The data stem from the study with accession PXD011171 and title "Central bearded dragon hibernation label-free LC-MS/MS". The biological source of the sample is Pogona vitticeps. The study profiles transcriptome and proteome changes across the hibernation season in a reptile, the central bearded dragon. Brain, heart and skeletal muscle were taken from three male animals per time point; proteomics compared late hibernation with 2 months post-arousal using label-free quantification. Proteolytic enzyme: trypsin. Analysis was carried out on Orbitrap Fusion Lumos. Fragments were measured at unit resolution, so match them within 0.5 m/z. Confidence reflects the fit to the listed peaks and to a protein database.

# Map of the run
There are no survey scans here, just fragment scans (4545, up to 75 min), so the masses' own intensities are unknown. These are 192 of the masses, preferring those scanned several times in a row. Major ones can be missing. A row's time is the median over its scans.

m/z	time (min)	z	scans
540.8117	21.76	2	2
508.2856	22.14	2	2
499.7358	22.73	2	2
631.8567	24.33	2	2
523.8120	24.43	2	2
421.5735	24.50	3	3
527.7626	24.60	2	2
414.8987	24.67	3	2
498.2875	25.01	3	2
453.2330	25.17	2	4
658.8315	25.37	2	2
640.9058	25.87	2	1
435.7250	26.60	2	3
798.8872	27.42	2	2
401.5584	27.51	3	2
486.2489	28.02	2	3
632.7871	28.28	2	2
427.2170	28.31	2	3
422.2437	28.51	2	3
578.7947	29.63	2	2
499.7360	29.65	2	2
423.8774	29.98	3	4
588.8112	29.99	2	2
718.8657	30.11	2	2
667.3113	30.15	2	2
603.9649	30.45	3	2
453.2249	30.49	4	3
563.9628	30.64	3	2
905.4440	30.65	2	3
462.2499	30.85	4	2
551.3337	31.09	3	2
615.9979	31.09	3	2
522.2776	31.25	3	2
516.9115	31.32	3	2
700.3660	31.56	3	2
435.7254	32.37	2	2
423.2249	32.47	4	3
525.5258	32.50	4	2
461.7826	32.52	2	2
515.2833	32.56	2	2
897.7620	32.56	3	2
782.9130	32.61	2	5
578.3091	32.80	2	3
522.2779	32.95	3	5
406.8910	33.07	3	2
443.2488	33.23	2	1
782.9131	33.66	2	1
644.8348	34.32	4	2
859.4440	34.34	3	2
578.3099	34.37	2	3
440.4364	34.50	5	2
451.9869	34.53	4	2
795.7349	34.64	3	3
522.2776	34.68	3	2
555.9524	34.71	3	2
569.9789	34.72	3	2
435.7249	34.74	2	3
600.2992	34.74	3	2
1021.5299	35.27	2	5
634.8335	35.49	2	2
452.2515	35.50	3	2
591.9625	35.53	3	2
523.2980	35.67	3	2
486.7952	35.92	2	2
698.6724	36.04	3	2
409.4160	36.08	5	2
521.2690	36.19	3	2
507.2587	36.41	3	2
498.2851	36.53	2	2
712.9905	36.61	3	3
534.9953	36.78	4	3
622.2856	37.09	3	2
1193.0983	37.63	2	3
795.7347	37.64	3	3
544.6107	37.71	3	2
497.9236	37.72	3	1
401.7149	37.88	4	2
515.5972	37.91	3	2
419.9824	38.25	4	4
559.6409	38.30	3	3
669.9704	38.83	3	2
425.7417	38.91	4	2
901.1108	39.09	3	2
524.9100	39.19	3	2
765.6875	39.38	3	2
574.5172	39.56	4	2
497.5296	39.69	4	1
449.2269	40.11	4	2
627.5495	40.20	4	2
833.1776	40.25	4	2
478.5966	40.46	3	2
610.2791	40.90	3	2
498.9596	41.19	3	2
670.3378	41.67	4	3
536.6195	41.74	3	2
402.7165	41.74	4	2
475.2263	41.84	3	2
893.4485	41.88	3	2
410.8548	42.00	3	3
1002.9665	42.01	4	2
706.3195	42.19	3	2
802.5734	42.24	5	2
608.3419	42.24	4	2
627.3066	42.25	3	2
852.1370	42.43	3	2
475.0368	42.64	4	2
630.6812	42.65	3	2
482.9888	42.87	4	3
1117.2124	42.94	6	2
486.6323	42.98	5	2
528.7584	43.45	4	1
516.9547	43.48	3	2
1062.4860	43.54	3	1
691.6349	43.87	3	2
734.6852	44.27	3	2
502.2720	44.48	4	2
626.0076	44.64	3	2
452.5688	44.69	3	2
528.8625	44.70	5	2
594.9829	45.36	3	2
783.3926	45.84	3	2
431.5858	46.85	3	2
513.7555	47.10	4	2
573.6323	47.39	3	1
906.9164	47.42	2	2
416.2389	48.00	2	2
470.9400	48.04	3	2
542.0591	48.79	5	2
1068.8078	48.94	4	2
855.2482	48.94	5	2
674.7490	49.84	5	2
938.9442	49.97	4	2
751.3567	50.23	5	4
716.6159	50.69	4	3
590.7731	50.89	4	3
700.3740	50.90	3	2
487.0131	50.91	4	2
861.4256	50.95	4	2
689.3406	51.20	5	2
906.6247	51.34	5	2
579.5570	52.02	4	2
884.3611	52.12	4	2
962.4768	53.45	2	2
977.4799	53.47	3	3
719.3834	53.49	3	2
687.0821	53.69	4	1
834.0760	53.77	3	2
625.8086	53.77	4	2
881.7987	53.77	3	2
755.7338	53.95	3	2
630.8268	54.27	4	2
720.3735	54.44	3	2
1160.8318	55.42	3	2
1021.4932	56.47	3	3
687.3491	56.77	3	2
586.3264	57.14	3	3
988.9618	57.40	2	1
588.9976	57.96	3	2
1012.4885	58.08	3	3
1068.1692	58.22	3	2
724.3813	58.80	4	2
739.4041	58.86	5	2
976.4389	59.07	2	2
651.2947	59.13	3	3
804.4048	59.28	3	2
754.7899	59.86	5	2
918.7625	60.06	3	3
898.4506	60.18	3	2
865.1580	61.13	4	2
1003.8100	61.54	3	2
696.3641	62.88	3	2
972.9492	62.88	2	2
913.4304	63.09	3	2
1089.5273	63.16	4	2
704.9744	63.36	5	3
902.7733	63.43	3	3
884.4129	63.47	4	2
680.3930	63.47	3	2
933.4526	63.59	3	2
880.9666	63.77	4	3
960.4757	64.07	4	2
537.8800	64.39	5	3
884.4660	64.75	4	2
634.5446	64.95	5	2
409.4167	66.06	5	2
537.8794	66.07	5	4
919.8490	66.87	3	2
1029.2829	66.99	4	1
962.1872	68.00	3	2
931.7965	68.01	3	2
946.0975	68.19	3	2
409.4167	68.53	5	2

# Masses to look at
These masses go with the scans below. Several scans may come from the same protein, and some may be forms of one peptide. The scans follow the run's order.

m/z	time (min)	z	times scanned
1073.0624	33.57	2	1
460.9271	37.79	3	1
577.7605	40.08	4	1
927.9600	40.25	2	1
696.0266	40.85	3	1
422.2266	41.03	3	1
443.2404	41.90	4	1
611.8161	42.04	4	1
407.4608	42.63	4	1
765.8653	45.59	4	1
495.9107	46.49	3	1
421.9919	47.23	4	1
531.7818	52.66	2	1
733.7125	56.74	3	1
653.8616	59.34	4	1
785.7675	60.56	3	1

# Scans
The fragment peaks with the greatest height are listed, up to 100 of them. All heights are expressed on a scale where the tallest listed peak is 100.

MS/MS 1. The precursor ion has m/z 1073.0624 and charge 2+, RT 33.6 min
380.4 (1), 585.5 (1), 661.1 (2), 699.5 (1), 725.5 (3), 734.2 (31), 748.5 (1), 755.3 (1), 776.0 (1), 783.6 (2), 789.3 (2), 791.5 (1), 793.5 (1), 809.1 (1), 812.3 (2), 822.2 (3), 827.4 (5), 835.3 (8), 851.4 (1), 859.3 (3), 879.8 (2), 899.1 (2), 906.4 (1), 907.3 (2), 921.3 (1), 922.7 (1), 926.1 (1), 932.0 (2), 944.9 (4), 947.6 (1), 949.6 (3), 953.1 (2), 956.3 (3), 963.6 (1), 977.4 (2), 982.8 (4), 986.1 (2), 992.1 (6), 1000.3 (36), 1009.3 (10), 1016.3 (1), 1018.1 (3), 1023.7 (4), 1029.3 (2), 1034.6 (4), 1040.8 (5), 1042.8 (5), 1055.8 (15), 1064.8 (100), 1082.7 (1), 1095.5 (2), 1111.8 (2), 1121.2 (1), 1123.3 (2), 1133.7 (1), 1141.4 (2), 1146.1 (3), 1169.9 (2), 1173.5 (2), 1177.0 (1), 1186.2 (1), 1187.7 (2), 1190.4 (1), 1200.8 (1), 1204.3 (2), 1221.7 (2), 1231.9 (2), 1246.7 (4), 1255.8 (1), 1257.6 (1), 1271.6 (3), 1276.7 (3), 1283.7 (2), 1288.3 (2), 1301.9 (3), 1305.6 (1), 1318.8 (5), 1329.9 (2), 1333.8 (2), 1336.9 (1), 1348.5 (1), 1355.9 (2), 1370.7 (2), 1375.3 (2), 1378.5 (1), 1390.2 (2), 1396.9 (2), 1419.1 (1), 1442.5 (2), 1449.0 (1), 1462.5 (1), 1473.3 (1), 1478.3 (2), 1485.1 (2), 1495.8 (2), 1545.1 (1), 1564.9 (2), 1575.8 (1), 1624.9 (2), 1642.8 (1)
First choice: no confident match

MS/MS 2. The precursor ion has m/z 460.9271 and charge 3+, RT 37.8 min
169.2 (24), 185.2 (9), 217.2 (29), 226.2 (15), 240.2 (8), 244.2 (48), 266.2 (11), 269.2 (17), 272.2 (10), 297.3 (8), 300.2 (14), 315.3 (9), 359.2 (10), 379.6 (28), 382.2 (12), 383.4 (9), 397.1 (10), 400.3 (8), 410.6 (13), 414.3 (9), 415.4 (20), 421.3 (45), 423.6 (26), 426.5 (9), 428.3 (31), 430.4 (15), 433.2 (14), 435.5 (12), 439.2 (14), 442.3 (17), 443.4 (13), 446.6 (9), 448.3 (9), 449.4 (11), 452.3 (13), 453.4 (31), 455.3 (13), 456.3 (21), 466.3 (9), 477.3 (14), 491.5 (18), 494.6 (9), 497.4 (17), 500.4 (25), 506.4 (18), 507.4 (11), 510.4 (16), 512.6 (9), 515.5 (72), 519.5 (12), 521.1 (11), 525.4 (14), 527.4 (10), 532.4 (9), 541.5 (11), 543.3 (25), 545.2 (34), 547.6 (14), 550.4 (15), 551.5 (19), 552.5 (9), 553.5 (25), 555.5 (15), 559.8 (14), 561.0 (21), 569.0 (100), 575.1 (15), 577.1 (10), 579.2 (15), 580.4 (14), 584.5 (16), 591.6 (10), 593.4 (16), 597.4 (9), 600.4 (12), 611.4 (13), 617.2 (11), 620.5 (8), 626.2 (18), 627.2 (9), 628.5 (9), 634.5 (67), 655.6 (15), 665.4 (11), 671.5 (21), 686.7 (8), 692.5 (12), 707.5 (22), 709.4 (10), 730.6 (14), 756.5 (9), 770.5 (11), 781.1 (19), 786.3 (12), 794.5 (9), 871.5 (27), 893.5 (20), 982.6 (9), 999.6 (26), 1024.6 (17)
First choice: IMHQTVKDLAPK
Estimated confidence: 0.99
Peak assignments:
569.0,y10++
634.5,y11++
244.2,y2
428.3,y4
871.5,y8
999.6,y9
543.3,y5
500.4,y9++
671.5,y6
226.2,y2-H2O
477.3,b8++
611.4,b5
382.2,b3
770.5,y7
315.3,y3

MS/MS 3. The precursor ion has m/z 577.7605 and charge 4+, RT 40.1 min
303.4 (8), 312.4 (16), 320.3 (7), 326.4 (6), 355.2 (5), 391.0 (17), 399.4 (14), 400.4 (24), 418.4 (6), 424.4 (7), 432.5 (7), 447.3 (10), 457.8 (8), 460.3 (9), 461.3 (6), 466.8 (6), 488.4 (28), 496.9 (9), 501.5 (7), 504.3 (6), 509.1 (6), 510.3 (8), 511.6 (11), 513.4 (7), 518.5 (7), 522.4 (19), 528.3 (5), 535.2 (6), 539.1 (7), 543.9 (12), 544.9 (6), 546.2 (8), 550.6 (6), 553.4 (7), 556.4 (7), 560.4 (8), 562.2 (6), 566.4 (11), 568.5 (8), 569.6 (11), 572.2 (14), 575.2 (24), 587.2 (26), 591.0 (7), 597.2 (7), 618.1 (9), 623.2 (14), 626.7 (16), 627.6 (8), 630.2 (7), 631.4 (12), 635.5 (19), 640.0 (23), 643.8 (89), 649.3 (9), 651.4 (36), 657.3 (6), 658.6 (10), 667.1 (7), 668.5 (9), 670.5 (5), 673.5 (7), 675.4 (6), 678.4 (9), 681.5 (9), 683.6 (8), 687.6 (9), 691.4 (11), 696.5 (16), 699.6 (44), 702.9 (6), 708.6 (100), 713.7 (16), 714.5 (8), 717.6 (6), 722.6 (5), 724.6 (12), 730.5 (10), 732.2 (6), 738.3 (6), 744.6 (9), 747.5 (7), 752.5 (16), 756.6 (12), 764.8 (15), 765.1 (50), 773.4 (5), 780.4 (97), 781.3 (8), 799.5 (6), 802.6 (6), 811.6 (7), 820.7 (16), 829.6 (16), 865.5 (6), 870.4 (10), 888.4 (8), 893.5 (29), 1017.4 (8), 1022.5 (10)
First choice: YRPAYELENEEDERN[Deamidated]SRH
Estimated confidence: 0.95
Peak assignments:
708.6,y11++
780.4,b6
643.8,y10++
765.1,y12++
699.6,y11-H2O++
651.4,b5
893.5,b7
488.4,b4
522.4,y8++
391.0,b6++
752.5,a6
829.6,y13++
399.4,y3
1022.5,b8
447.3,b7++
460.3,a4
457.8,y7++
781.3,b6 isotope
320.3,b2
799.5,y6

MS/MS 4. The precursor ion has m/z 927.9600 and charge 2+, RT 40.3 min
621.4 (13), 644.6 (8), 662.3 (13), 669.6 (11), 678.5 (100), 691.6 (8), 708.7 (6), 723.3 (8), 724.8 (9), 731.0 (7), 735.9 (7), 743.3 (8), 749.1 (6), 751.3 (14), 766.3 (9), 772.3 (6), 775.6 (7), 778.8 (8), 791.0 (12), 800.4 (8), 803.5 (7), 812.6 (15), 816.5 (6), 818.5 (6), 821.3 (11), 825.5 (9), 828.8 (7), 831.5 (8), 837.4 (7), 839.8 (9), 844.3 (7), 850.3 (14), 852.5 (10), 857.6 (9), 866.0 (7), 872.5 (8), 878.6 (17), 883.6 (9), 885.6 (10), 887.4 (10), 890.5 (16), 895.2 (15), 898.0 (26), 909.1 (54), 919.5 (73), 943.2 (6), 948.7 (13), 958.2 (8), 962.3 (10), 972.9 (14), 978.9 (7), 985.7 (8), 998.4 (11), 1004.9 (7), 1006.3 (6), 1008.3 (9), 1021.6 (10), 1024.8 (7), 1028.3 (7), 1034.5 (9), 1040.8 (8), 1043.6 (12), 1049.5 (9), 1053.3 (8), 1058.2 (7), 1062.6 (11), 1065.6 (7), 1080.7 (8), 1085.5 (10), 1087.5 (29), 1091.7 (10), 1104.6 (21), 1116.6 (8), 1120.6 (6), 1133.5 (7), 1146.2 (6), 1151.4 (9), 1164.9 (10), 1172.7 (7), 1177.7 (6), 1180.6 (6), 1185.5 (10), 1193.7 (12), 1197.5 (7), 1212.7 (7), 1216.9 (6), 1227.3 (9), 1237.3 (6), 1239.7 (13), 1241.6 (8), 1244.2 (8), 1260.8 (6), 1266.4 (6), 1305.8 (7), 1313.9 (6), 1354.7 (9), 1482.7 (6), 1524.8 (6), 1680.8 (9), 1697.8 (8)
First choice: TLVADNHPESERISMR
Estimated confidence: 0.99
Peak assignments:
678.5,y11++
1087.5,y9-NH3
1104.6,y9
878.6,y7
751.3,b7
621.4,y10++
662.3,y5
1193.7,b11
1680.8,b15
723.3,a7
831.5,b8-NH3
1241.6,y10
735.9,y12++

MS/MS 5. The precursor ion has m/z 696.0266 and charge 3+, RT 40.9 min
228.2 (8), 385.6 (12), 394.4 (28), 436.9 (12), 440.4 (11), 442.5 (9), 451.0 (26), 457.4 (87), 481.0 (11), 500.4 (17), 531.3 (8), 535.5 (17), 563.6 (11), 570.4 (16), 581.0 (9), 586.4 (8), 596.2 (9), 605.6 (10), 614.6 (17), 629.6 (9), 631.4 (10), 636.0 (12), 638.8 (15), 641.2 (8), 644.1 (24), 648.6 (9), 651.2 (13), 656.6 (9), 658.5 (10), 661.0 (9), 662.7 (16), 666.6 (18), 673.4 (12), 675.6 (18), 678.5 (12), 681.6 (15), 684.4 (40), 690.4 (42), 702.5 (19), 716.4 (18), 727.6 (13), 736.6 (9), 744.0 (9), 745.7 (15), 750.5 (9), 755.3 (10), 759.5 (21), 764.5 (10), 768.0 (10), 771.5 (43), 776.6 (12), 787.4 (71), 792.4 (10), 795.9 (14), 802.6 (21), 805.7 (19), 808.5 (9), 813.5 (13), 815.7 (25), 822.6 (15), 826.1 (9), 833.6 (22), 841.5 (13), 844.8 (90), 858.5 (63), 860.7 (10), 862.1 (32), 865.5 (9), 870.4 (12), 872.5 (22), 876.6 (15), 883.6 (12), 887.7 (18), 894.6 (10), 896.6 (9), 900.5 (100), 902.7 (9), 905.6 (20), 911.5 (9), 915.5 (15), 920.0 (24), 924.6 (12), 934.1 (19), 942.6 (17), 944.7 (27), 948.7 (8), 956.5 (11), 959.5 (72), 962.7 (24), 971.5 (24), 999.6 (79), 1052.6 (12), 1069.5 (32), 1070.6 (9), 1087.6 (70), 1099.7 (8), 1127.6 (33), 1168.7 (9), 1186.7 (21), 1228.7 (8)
First choice: SSRAEGQALVQTSSNIPANR
Estimated confidence: 0.99
Peak assignments:
900.5,b9
457.4,y4
999.6,b10
959.5,y9
787.4,b8
1087.6,y10
858.5,y8
771.5,y7
690.4,parent-H2O+++
684.4,y6
1127.6,b11
394.4,b8++
451.0,b9++
815.7,b16++
872.5,a9
1186.7,y11
716.4,b7
500.4,b10++
570.4,y5
841.5,y8-NH3
956.5,b19++ or y18++
658.5,b13++
531.3,b5
1228.7,b12

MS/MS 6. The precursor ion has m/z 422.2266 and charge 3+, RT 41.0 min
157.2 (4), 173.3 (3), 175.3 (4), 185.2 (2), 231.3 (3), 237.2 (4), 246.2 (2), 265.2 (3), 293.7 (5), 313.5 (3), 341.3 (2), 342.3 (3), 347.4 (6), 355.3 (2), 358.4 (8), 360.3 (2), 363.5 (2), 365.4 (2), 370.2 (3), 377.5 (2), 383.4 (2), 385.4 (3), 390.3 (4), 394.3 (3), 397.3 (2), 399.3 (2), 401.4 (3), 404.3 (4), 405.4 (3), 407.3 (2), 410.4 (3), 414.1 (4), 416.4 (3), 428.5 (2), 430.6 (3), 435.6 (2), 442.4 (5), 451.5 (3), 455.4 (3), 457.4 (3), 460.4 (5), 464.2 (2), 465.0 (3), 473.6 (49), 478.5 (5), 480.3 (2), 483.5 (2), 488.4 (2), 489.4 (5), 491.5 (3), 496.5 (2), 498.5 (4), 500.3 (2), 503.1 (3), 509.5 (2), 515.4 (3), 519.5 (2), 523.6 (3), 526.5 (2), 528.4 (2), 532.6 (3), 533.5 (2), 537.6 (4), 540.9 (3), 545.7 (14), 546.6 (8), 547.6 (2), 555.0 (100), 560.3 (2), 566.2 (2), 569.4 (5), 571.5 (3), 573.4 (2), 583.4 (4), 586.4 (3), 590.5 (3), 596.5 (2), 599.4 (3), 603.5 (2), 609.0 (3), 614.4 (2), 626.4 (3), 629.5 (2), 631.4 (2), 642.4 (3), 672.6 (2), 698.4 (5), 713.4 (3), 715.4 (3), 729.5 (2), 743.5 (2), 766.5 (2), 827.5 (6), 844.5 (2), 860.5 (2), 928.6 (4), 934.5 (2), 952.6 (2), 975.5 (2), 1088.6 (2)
First choice: GVYTEEALRAR
Estimated confidence: 0.99
Peak assignments:
555.0,y9++
473.6,y8++
545.7,b10++ or y9-H2O++
358.4,y6++
515.4,y4
586.4,y5
715.4,y6

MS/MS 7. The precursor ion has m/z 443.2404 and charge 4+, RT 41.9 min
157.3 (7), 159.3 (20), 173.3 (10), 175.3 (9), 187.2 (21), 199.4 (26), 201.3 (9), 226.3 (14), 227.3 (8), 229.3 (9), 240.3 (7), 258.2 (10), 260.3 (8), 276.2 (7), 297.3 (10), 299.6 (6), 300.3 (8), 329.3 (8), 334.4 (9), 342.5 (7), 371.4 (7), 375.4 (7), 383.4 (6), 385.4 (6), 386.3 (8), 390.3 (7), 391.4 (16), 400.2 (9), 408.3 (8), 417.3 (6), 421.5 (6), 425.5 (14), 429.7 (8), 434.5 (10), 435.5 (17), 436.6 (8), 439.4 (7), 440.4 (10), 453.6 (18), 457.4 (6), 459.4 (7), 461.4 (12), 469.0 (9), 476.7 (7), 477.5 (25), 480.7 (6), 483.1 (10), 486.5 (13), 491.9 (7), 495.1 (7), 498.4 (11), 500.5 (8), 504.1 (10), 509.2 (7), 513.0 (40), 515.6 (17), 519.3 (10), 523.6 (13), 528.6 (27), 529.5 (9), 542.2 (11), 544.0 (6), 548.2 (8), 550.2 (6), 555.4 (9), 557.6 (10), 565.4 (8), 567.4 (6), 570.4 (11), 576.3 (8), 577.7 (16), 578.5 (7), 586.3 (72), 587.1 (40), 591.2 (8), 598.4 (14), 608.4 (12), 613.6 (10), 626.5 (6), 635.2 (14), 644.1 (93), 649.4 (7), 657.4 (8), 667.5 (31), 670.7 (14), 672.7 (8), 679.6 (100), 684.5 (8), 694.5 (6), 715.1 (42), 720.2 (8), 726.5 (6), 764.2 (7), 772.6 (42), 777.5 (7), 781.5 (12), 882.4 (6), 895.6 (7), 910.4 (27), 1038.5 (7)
First choice: LLDAADFAARKHASQR
Estimated confidence: 0.99
Peak assignments:
679.6,y12++
644.1,y11++
586.3,y10++
715.1,y13++
772.6,y14++
513.0,y9++
477.5,y8++
453.6,y12+++
515.6,y14+++
598.4,y5
461.4,y4
390.3,y3
726.5,y6
882.4,y7

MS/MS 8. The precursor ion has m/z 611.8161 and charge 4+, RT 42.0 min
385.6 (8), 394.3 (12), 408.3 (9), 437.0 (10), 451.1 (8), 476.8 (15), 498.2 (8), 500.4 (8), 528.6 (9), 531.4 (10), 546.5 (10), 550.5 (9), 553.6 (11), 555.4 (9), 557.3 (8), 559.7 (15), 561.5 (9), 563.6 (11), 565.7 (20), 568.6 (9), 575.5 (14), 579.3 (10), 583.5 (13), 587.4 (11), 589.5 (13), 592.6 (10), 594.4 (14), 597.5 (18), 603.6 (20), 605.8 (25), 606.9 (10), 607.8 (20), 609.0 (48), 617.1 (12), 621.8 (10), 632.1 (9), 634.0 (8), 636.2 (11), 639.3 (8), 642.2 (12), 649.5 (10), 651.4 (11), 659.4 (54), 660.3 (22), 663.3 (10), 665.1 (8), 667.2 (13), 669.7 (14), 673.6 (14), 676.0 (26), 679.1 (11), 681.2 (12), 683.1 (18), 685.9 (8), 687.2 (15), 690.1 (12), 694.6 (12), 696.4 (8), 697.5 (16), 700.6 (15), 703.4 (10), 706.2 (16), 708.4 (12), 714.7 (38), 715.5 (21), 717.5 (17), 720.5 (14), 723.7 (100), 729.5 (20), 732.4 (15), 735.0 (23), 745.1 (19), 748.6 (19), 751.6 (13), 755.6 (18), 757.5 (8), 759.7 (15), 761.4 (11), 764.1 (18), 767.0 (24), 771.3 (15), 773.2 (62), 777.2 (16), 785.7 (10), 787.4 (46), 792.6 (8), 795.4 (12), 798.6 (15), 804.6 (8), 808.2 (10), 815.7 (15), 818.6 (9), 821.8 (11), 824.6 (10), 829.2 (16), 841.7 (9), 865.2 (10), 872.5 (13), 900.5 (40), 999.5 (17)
Compared with scan 5, this peptide measures about 358.18 Da heavier. Shared peaks include that scan's b5, b8, b9, b9++, b10 and b10++.
First choice: SSRAEGQALVQTSSNIPANRAMR
Estimated confidence: 0.99
Peak assignments:
723.7,y13++
773.2,y14++
659.4,y12++
609.0,y11++
787.4,b8
900.5,b9
999.5,b10
815.7,b16++ or y7
865.2,y16++
531.4,b5
500.4,b10++
451.1,b9++

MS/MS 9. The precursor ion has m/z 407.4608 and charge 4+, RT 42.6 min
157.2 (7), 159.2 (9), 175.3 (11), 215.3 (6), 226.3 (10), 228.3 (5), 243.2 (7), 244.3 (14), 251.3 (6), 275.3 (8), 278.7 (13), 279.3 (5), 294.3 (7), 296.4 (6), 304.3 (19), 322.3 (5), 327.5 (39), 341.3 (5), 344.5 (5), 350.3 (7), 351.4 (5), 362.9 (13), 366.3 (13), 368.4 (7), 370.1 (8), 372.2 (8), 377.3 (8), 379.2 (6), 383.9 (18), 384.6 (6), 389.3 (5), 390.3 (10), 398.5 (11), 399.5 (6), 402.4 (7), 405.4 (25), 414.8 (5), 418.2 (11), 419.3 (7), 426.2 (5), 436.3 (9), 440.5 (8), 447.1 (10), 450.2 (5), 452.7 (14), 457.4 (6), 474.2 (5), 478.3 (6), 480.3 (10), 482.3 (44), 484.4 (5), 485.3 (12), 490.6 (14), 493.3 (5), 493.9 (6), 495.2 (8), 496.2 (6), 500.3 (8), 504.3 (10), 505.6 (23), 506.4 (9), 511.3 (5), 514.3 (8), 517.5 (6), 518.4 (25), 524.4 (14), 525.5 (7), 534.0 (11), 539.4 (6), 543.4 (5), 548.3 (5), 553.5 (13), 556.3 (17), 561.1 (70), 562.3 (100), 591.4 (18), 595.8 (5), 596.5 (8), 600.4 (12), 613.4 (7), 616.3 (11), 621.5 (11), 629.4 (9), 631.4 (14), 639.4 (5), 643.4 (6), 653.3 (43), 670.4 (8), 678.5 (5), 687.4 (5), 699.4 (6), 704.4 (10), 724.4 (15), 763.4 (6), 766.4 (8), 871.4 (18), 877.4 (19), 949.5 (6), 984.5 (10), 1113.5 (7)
First choice: SAINKEIFAPHDER
Estimated confidence: 0.99
Peak assignments:
653.3,y5
327.5,y5++
304.3,y2
871.4,y7
556.3,y4
724.4,y6
244.3,a3
452.7,y11+++ or b8++
490.6,y12+++
278.7,y4++
362.9,y6++
175.3,y1
621.5,y10++
984.5,y8
436.3,y7++
159.2,b2
1113.5,y9
643.4,b6
678.5,y11++

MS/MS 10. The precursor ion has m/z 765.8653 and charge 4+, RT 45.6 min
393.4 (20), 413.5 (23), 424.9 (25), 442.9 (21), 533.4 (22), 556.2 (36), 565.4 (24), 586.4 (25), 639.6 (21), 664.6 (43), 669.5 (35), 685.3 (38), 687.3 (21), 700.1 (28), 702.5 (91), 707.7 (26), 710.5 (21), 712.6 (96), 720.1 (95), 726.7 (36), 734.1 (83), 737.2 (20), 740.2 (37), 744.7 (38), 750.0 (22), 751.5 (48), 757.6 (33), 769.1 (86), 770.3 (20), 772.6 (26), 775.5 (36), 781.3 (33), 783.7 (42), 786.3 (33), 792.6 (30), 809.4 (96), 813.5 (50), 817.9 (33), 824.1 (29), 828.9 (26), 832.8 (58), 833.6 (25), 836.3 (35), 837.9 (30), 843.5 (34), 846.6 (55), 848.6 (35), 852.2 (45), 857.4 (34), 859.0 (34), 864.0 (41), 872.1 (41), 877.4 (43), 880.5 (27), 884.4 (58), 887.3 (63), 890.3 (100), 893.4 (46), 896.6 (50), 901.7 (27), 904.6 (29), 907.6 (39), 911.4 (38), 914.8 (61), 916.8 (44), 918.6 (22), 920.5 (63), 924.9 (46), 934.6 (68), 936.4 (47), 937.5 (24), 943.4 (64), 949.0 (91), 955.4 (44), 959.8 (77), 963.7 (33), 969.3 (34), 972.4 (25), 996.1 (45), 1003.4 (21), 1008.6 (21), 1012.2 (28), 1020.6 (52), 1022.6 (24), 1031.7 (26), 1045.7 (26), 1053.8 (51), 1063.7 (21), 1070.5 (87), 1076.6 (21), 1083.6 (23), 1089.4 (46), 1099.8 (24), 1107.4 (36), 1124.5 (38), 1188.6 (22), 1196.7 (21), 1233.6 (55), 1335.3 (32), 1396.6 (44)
First choice: AIAHYEQAADYYKGEESNSSANKC[Carbamidomethyl]LLK
Estimated confidence: 0.99
Peak assignments:
1070.5,b10
769.1,y14++
920.5,b16++
914.8,y16++
832.8,y15++
884.4,b8
1233.6,b11
846.6,y7
1020.6,y9
1053.8,y18++
813.5,b7
1089.4,y19++
996.1,y17++
1396.6,b12
955.4,b9
685.3,b6
1124.5,y20++
775.5,y6
556.2,b5
824.1,y15-H2O++
1012.2,b18-H2O++
972.4,b26+++
1188.6,y21++
533.4,y4
442.9,b8++
393.4,b4

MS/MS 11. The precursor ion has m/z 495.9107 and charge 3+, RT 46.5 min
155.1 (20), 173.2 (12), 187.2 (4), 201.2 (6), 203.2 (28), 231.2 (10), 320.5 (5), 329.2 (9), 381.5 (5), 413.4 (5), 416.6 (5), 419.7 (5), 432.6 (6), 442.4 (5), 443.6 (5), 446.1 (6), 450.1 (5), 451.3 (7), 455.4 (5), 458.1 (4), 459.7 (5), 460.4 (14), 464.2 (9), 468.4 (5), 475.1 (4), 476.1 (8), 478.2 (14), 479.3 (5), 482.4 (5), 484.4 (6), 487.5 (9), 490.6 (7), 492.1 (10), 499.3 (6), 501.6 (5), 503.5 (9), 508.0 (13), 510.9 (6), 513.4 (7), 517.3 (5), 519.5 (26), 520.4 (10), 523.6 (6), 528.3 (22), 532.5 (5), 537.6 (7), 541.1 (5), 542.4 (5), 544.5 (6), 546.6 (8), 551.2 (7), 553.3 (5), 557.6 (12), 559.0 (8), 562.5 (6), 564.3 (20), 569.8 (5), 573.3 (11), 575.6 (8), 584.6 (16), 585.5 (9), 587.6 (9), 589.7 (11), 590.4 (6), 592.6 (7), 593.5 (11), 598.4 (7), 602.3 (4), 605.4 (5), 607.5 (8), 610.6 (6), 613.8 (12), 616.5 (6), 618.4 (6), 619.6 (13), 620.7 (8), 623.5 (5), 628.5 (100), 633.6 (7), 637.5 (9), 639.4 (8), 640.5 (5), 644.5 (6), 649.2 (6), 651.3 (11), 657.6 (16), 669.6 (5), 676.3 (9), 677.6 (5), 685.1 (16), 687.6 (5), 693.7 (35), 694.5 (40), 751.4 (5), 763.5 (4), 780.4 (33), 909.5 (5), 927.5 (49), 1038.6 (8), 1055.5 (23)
First choice: VMSLQFSEC[Carbamidomethyl]RTK
Estimated confidence: 0.99
Peak assignments:
628.5,y10++
927.5,y7
693.7,y11++
780.4,y6
203.2,a2
1055.5,y8
528.3,y8++
564.3,y4
231.2,b2
464.2,y7++
676.3,y5-NH3

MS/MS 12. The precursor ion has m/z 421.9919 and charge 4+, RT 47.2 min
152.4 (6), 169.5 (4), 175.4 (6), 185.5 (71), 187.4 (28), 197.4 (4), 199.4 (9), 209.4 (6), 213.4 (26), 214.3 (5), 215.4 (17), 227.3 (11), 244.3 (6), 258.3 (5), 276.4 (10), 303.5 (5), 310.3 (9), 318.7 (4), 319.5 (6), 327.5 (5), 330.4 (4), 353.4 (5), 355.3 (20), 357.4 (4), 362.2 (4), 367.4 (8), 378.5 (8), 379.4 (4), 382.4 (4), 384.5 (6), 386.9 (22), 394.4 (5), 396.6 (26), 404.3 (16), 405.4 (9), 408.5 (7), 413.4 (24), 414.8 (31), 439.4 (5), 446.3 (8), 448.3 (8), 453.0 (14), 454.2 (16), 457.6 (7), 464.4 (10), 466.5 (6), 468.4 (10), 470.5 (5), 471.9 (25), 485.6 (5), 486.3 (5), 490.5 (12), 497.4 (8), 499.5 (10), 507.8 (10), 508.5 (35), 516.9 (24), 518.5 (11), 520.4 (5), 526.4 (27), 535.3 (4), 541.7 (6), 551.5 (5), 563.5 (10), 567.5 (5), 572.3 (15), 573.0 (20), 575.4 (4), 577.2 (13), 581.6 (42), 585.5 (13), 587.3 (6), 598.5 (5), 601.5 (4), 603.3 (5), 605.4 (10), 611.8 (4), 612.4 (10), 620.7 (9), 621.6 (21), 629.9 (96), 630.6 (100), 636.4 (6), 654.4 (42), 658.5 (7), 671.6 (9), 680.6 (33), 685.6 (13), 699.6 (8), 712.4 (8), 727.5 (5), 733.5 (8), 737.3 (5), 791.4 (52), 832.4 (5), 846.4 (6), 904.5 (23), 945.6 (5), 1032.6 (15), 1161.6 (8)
First choice: LVLTPEQLHQLHTR
Estimated confidence: 0.99
Peak assignments:
629.9,y10++
791.4,y6
654.4,y5
581.6,y9++
680.6,y11++
526.4,y4
213.4,b2
413.4,y3
904.5,y7
454.2,y11+++
1032.6,y8
453.0,y7++
276.4,y2
671.6,y11-H2O++
1161.6,y9
258.3,y2-H2O
737.3,y12++

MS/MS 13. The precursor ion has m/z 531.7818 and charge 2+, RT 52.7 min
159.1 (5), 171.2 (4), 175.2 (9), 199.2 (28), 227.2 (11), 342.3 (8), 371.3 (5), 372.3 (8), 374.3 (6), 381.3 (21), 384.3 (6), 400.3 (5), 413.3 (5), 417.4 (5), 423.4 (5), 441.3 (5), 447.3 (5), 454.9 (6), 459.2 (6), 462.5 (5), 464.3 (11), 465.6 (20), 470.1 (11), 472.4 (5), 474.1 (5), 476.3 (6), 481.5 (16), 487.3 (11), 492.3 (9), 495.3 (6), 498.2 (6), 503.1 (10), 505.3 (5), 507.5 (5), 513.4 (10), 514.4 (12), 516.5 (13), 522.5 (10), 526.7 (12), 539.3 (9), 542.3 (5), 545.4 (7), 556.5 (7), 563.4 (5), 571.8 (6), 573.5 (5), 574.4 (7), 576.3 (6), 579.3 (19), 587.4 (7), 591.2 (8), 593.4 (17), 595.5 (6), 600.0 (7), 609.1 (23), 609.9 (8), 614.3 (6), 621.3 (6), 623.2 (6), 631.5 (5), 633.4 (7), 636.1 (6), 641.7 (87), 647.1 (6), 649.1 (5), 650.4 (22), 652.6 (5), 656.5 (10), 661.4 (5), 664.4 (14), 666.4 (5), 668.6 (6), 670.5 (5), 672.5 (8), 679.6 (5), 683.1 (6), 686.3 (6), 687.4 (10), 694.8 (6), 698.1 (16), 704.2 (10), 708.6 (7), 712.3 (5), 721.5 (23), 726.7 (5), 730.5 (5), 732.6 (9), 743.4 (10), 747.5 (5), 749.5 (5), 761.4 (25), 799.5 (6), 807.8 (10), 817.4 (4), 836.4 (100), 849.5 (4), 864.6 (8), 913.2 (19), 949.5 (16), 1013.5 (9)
First choice: LLDAADFAAR
Estimated confidence: 0.99
Peak assignments:
836.4,y8
199.2,a2
721.5,y7
650.4,y6
579.3,y5
949.5,y9
464.3,y4
227.2,b2
175.2,y1
342.3,b3
799.5,b8-H2O
413.3,b4
817.4,b8

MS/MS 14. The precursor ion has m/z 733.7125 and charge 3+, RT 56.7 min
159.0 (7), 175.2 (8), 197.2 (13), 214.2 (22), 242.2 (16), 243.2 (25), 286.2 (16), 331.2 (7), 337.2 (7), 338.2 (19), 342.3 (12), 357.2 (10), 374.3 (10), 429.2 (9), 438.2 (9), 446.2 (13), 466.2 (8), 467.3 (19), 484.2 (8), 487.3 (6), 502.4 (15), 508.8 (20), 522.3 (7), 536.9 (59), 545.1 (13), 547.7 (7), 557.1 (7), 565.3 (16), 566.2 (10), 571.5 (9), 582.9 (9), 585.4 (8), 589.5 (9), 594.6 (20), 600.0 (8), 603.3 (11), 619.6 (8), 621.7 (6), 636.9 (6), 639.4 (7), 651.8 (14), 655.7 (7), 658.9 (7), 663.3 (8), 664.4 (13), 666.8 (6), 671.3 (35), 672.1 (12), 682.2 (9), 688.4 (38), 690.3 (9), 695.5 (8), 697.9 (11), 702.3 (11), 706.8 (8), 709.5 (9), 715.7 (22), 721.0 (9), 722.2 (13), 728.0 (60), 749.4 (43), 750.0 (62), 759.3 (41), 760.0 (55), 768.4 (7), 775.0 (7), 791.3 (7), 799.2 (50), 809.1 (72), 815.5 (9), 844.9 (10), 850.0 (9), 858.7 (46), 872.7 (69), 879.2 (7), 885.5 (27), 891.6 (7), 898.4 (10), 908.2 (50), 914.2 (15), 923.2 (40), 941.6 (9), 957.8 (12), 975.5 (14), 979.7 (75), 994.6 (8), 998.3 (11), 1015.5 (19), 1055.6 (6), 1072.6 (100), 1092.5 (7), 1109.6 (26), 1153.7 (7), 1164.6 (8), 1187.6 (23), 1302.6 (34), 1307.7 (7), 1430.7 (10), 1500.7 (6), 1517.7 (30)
First choice: QILEVVSQDDPTWWQAKR
Estimated confidence: 0.99
Peak assignments:
1072.6,y8
979.7,y16++
809.1,y13++
728.0,parent-H2O+++
536.9,y8++
858.7,y14++
759.3,y12++
923.2,y15++
688.4,y5
671.3,y5-NH3
1302.6,y10
1517.7,y12
1187.6,y9
214.2,a2
715.7,y11++
594.6,y9++
338.2,b3-NH3
467.3,b4-NH3
242.2,b2
565.3,b5-H2O
502.4,y4
975.5,y7
651.8,y10++
664.4,b6-H2O
374.3,y3
1430.7,y11
585.4,y9-H2O++
175.2,y1
466.2,b4-H2O
663.3,b12++
706.8,y11-H2O++
159.0,imm(W)
337.2,b3-H2O
1307.7,b12-H2O
1055.6,y8-NH3
1500.7,y12-NH3

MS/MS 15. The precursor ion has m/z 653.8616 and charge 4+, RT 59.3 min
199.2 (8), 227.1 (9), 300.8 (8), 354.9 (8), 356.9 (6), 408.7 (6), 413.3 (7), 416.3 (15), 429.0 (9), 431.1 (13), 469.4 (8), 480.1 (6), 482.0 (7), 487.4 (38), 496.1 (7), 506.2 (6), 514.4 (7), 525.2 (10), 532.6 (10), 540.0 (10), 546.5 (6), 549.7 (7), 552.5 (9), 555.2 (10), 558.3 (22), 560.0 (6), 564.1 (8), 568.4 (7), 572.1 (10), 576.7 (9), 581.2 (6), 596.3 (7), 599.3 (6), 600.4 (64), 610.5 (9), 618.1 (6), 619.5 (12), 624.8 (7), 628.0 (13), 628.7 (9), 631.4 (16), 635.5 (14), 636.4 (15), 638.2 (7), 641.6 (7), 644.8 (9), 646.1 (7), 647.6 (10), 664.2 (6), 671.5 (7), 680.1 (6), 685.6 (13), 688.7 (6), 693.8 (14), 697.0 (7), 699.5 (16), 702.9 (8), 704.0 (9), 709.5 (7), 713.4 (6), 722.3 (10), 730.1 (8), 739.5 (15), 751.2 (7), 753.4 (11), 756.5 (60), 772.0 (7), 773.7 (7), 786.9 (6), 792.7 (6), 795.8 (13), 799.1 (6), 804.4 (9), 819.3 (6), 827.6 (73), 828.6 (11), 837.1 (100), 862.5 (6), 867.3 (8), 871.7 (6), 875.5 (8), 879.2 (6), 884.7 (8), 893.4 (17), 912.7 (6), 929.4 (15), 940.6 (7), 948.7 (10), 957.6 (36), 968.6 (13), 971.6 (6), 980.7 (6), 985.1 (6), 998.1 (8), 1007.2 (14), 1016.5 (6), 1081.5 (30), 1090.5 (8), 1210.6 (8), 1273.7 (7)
First choice: EKTKVIESTQELGNDLAGVIALQR
Estimated confidence: 0.99
Peak assignments:
837.1,b15++
827.6,y8
600.4,y5
756.5,y7
487.4,y4 or b4
957.6,y18++ or b18++
893.4,y17++ or b16++
699.5,y6 or b6
739.5,y7-NH3
416.3,y3
929.4,b17++
693.8,b12++
1007.2,b19++
948.7,b18-H2O++ or y18-H2O++
722.3,b13++
300.8,y5++
940.6,y9
568.4,b5-H2O
1273.7,b11
1016.5,b9
799.1,y15++

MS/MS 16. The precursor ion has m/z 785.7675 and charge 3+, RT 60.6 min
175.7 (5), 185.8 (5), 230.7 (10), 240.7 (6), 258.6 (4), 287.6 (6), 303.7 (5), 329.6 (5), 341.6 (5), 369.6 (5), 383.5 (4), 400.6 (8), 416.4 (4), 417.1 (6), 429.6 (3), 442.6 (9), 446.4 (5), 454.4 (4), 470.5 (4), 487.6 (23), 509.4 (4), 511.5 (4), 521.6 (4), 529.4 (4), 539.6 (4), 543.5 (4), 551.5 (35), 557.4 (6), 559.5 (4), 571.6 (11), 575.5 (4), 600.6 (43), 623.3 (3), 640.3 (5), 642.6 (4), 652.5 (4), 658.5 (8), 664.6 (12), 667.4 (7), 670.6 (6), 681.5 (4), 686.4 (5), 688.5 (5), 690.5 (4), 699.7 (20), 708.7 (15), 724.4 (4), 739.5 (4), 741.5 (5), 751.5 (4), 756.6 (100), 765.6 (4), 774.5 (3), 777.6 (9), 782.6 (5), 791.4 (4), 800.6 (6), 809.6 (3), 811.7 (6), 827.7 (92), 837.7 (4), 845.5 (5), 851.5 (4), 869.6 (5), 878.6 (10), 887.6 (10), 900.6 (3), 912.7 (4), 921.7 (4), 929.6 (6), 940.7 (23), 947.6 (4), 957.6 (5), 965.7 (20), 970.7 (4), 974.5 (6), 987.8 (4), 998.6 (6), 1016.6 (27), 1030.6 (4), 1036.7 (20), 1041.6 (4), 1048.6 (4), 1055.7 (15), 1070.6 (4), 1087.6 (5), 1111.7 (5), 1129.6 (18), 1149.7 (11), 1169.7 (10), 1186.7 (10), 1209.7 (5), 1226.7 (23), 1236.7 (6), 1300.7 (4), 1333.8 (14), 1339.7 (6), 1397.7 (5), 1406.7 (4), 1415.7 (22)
Relative to scan 15, this peptide measures about 257.14 Da lighter. The peaks in common include that scan's y3, y5, y7, y8 and y9. Moved by the same mass, divided by the ion's charge: scan 15's b11 to 1016.6 (b9 here), b15++ to 708.7 (b13++ here), b17++ to 800.6 (b15++ here), b19++ to 878.6 (b17++ here), y15++ to 670.6 (y13++ here).
First choice: TKVIESTQELGNDLAGVIALQR
Estimated confidence: 0.99
Peak assignments:
756.6,y7
827.7,y8
600.6,y5
1016.6,b9
940.7,y9
1226.7,y12
487.6,y4
1415.7,b13
699.7,y6 or b13-H2O++
1129.6,b10
708.7,b13++
1055.7,y10
571.6,b5
887.6,b8
1169.7,y11
878.6,b17++
1186.7,b11
442.6,b4
658.5,b6
800.6,b15++
998.6,b9-H2O
1339.7,y13
670.6,y13++
741.5,b7-H2O
1111.7,b10-H2O
957.6,y18++
416.4,y3
1300.7,b12
970.7,b19++
681.5,y6-H2O
809.6,y8-H2O

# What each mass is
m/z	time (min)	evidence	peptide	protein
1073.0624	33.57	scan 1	unlabelled	-
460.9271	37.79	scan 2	IMHQTVKDLAPK	hexokinase (A0A6J0UWE8)
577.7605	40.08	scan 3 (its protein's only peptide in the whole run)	YRPAYELENEEDERN[Deamidated]SRH	FLAD1 (rests on one peptide)
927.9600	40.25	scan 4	TLVADNHPESERISMR	SPTBN1
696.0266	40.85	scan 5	SSRAEGQALVQTSSNIPANR	PKP4
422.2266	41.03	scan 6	GVYTEEALRAR	IMMT
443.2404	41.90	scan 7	LLDAADFAARKHASQR	HDDC3
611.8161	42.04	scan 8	SSRAEGQALVQTSSNIPANRAMR	PKP4
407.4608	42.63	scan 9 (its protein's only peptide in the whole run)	SAINKEIFAPHDER	STXBP6 (rests on one peptide)
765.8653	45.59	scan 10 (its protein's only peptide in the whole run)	AIAHYEQAADYYKGEESNSSANKC[Carbamidomethyl]LLK	Beta-soluble NSF attachment protein isoform X2 (A0ABM5GN16) (rests on one peptide)
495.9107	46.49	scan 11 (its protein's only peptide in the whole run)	VMSLQFSEC[Carbamidomethyl]RTK	G3BP2 (rests on one peptide)
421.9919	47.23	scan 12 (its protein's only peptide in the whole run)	LVLTPEQLHQLHTR	DCTN1 (rests on one peptide)
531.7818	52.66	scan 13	LLDAADFAAR	HDDC3
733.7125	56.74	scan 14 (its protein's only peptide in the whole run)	QILEVVSQDDPTWWQAKR	MPP3 (rests on one peptide)
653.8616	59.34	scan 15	EKTKVIESTQELGNDLAGVIALQR	SPTBN1
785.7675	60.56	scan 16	TKVIESTQELGNDLAGVIALQR	SPTBN1

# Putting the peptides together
- Scans 4, 15 and 16: 3 peptides of Spectrin beta chain (SPTBN1, A0ABM5FDW6). These scans cover residues 973-996 and 1656-1671 of its 2359 residues.
- Scans 5 and 8: 2 peptides of Plakophilin-4 isoform X1 (PKP4, A0ABM5F0C0). These scans cover residues 189-211 of its 1198 residues.
- Scans 7 and 13: 2 peptides of Guanosine-3',5'-bis(diphosphate) 3'-pyrophosphohydrolase MESH1 (HDDC3, A0A6J0VEI3). These scans cover residues 9-24 of its 180 residues.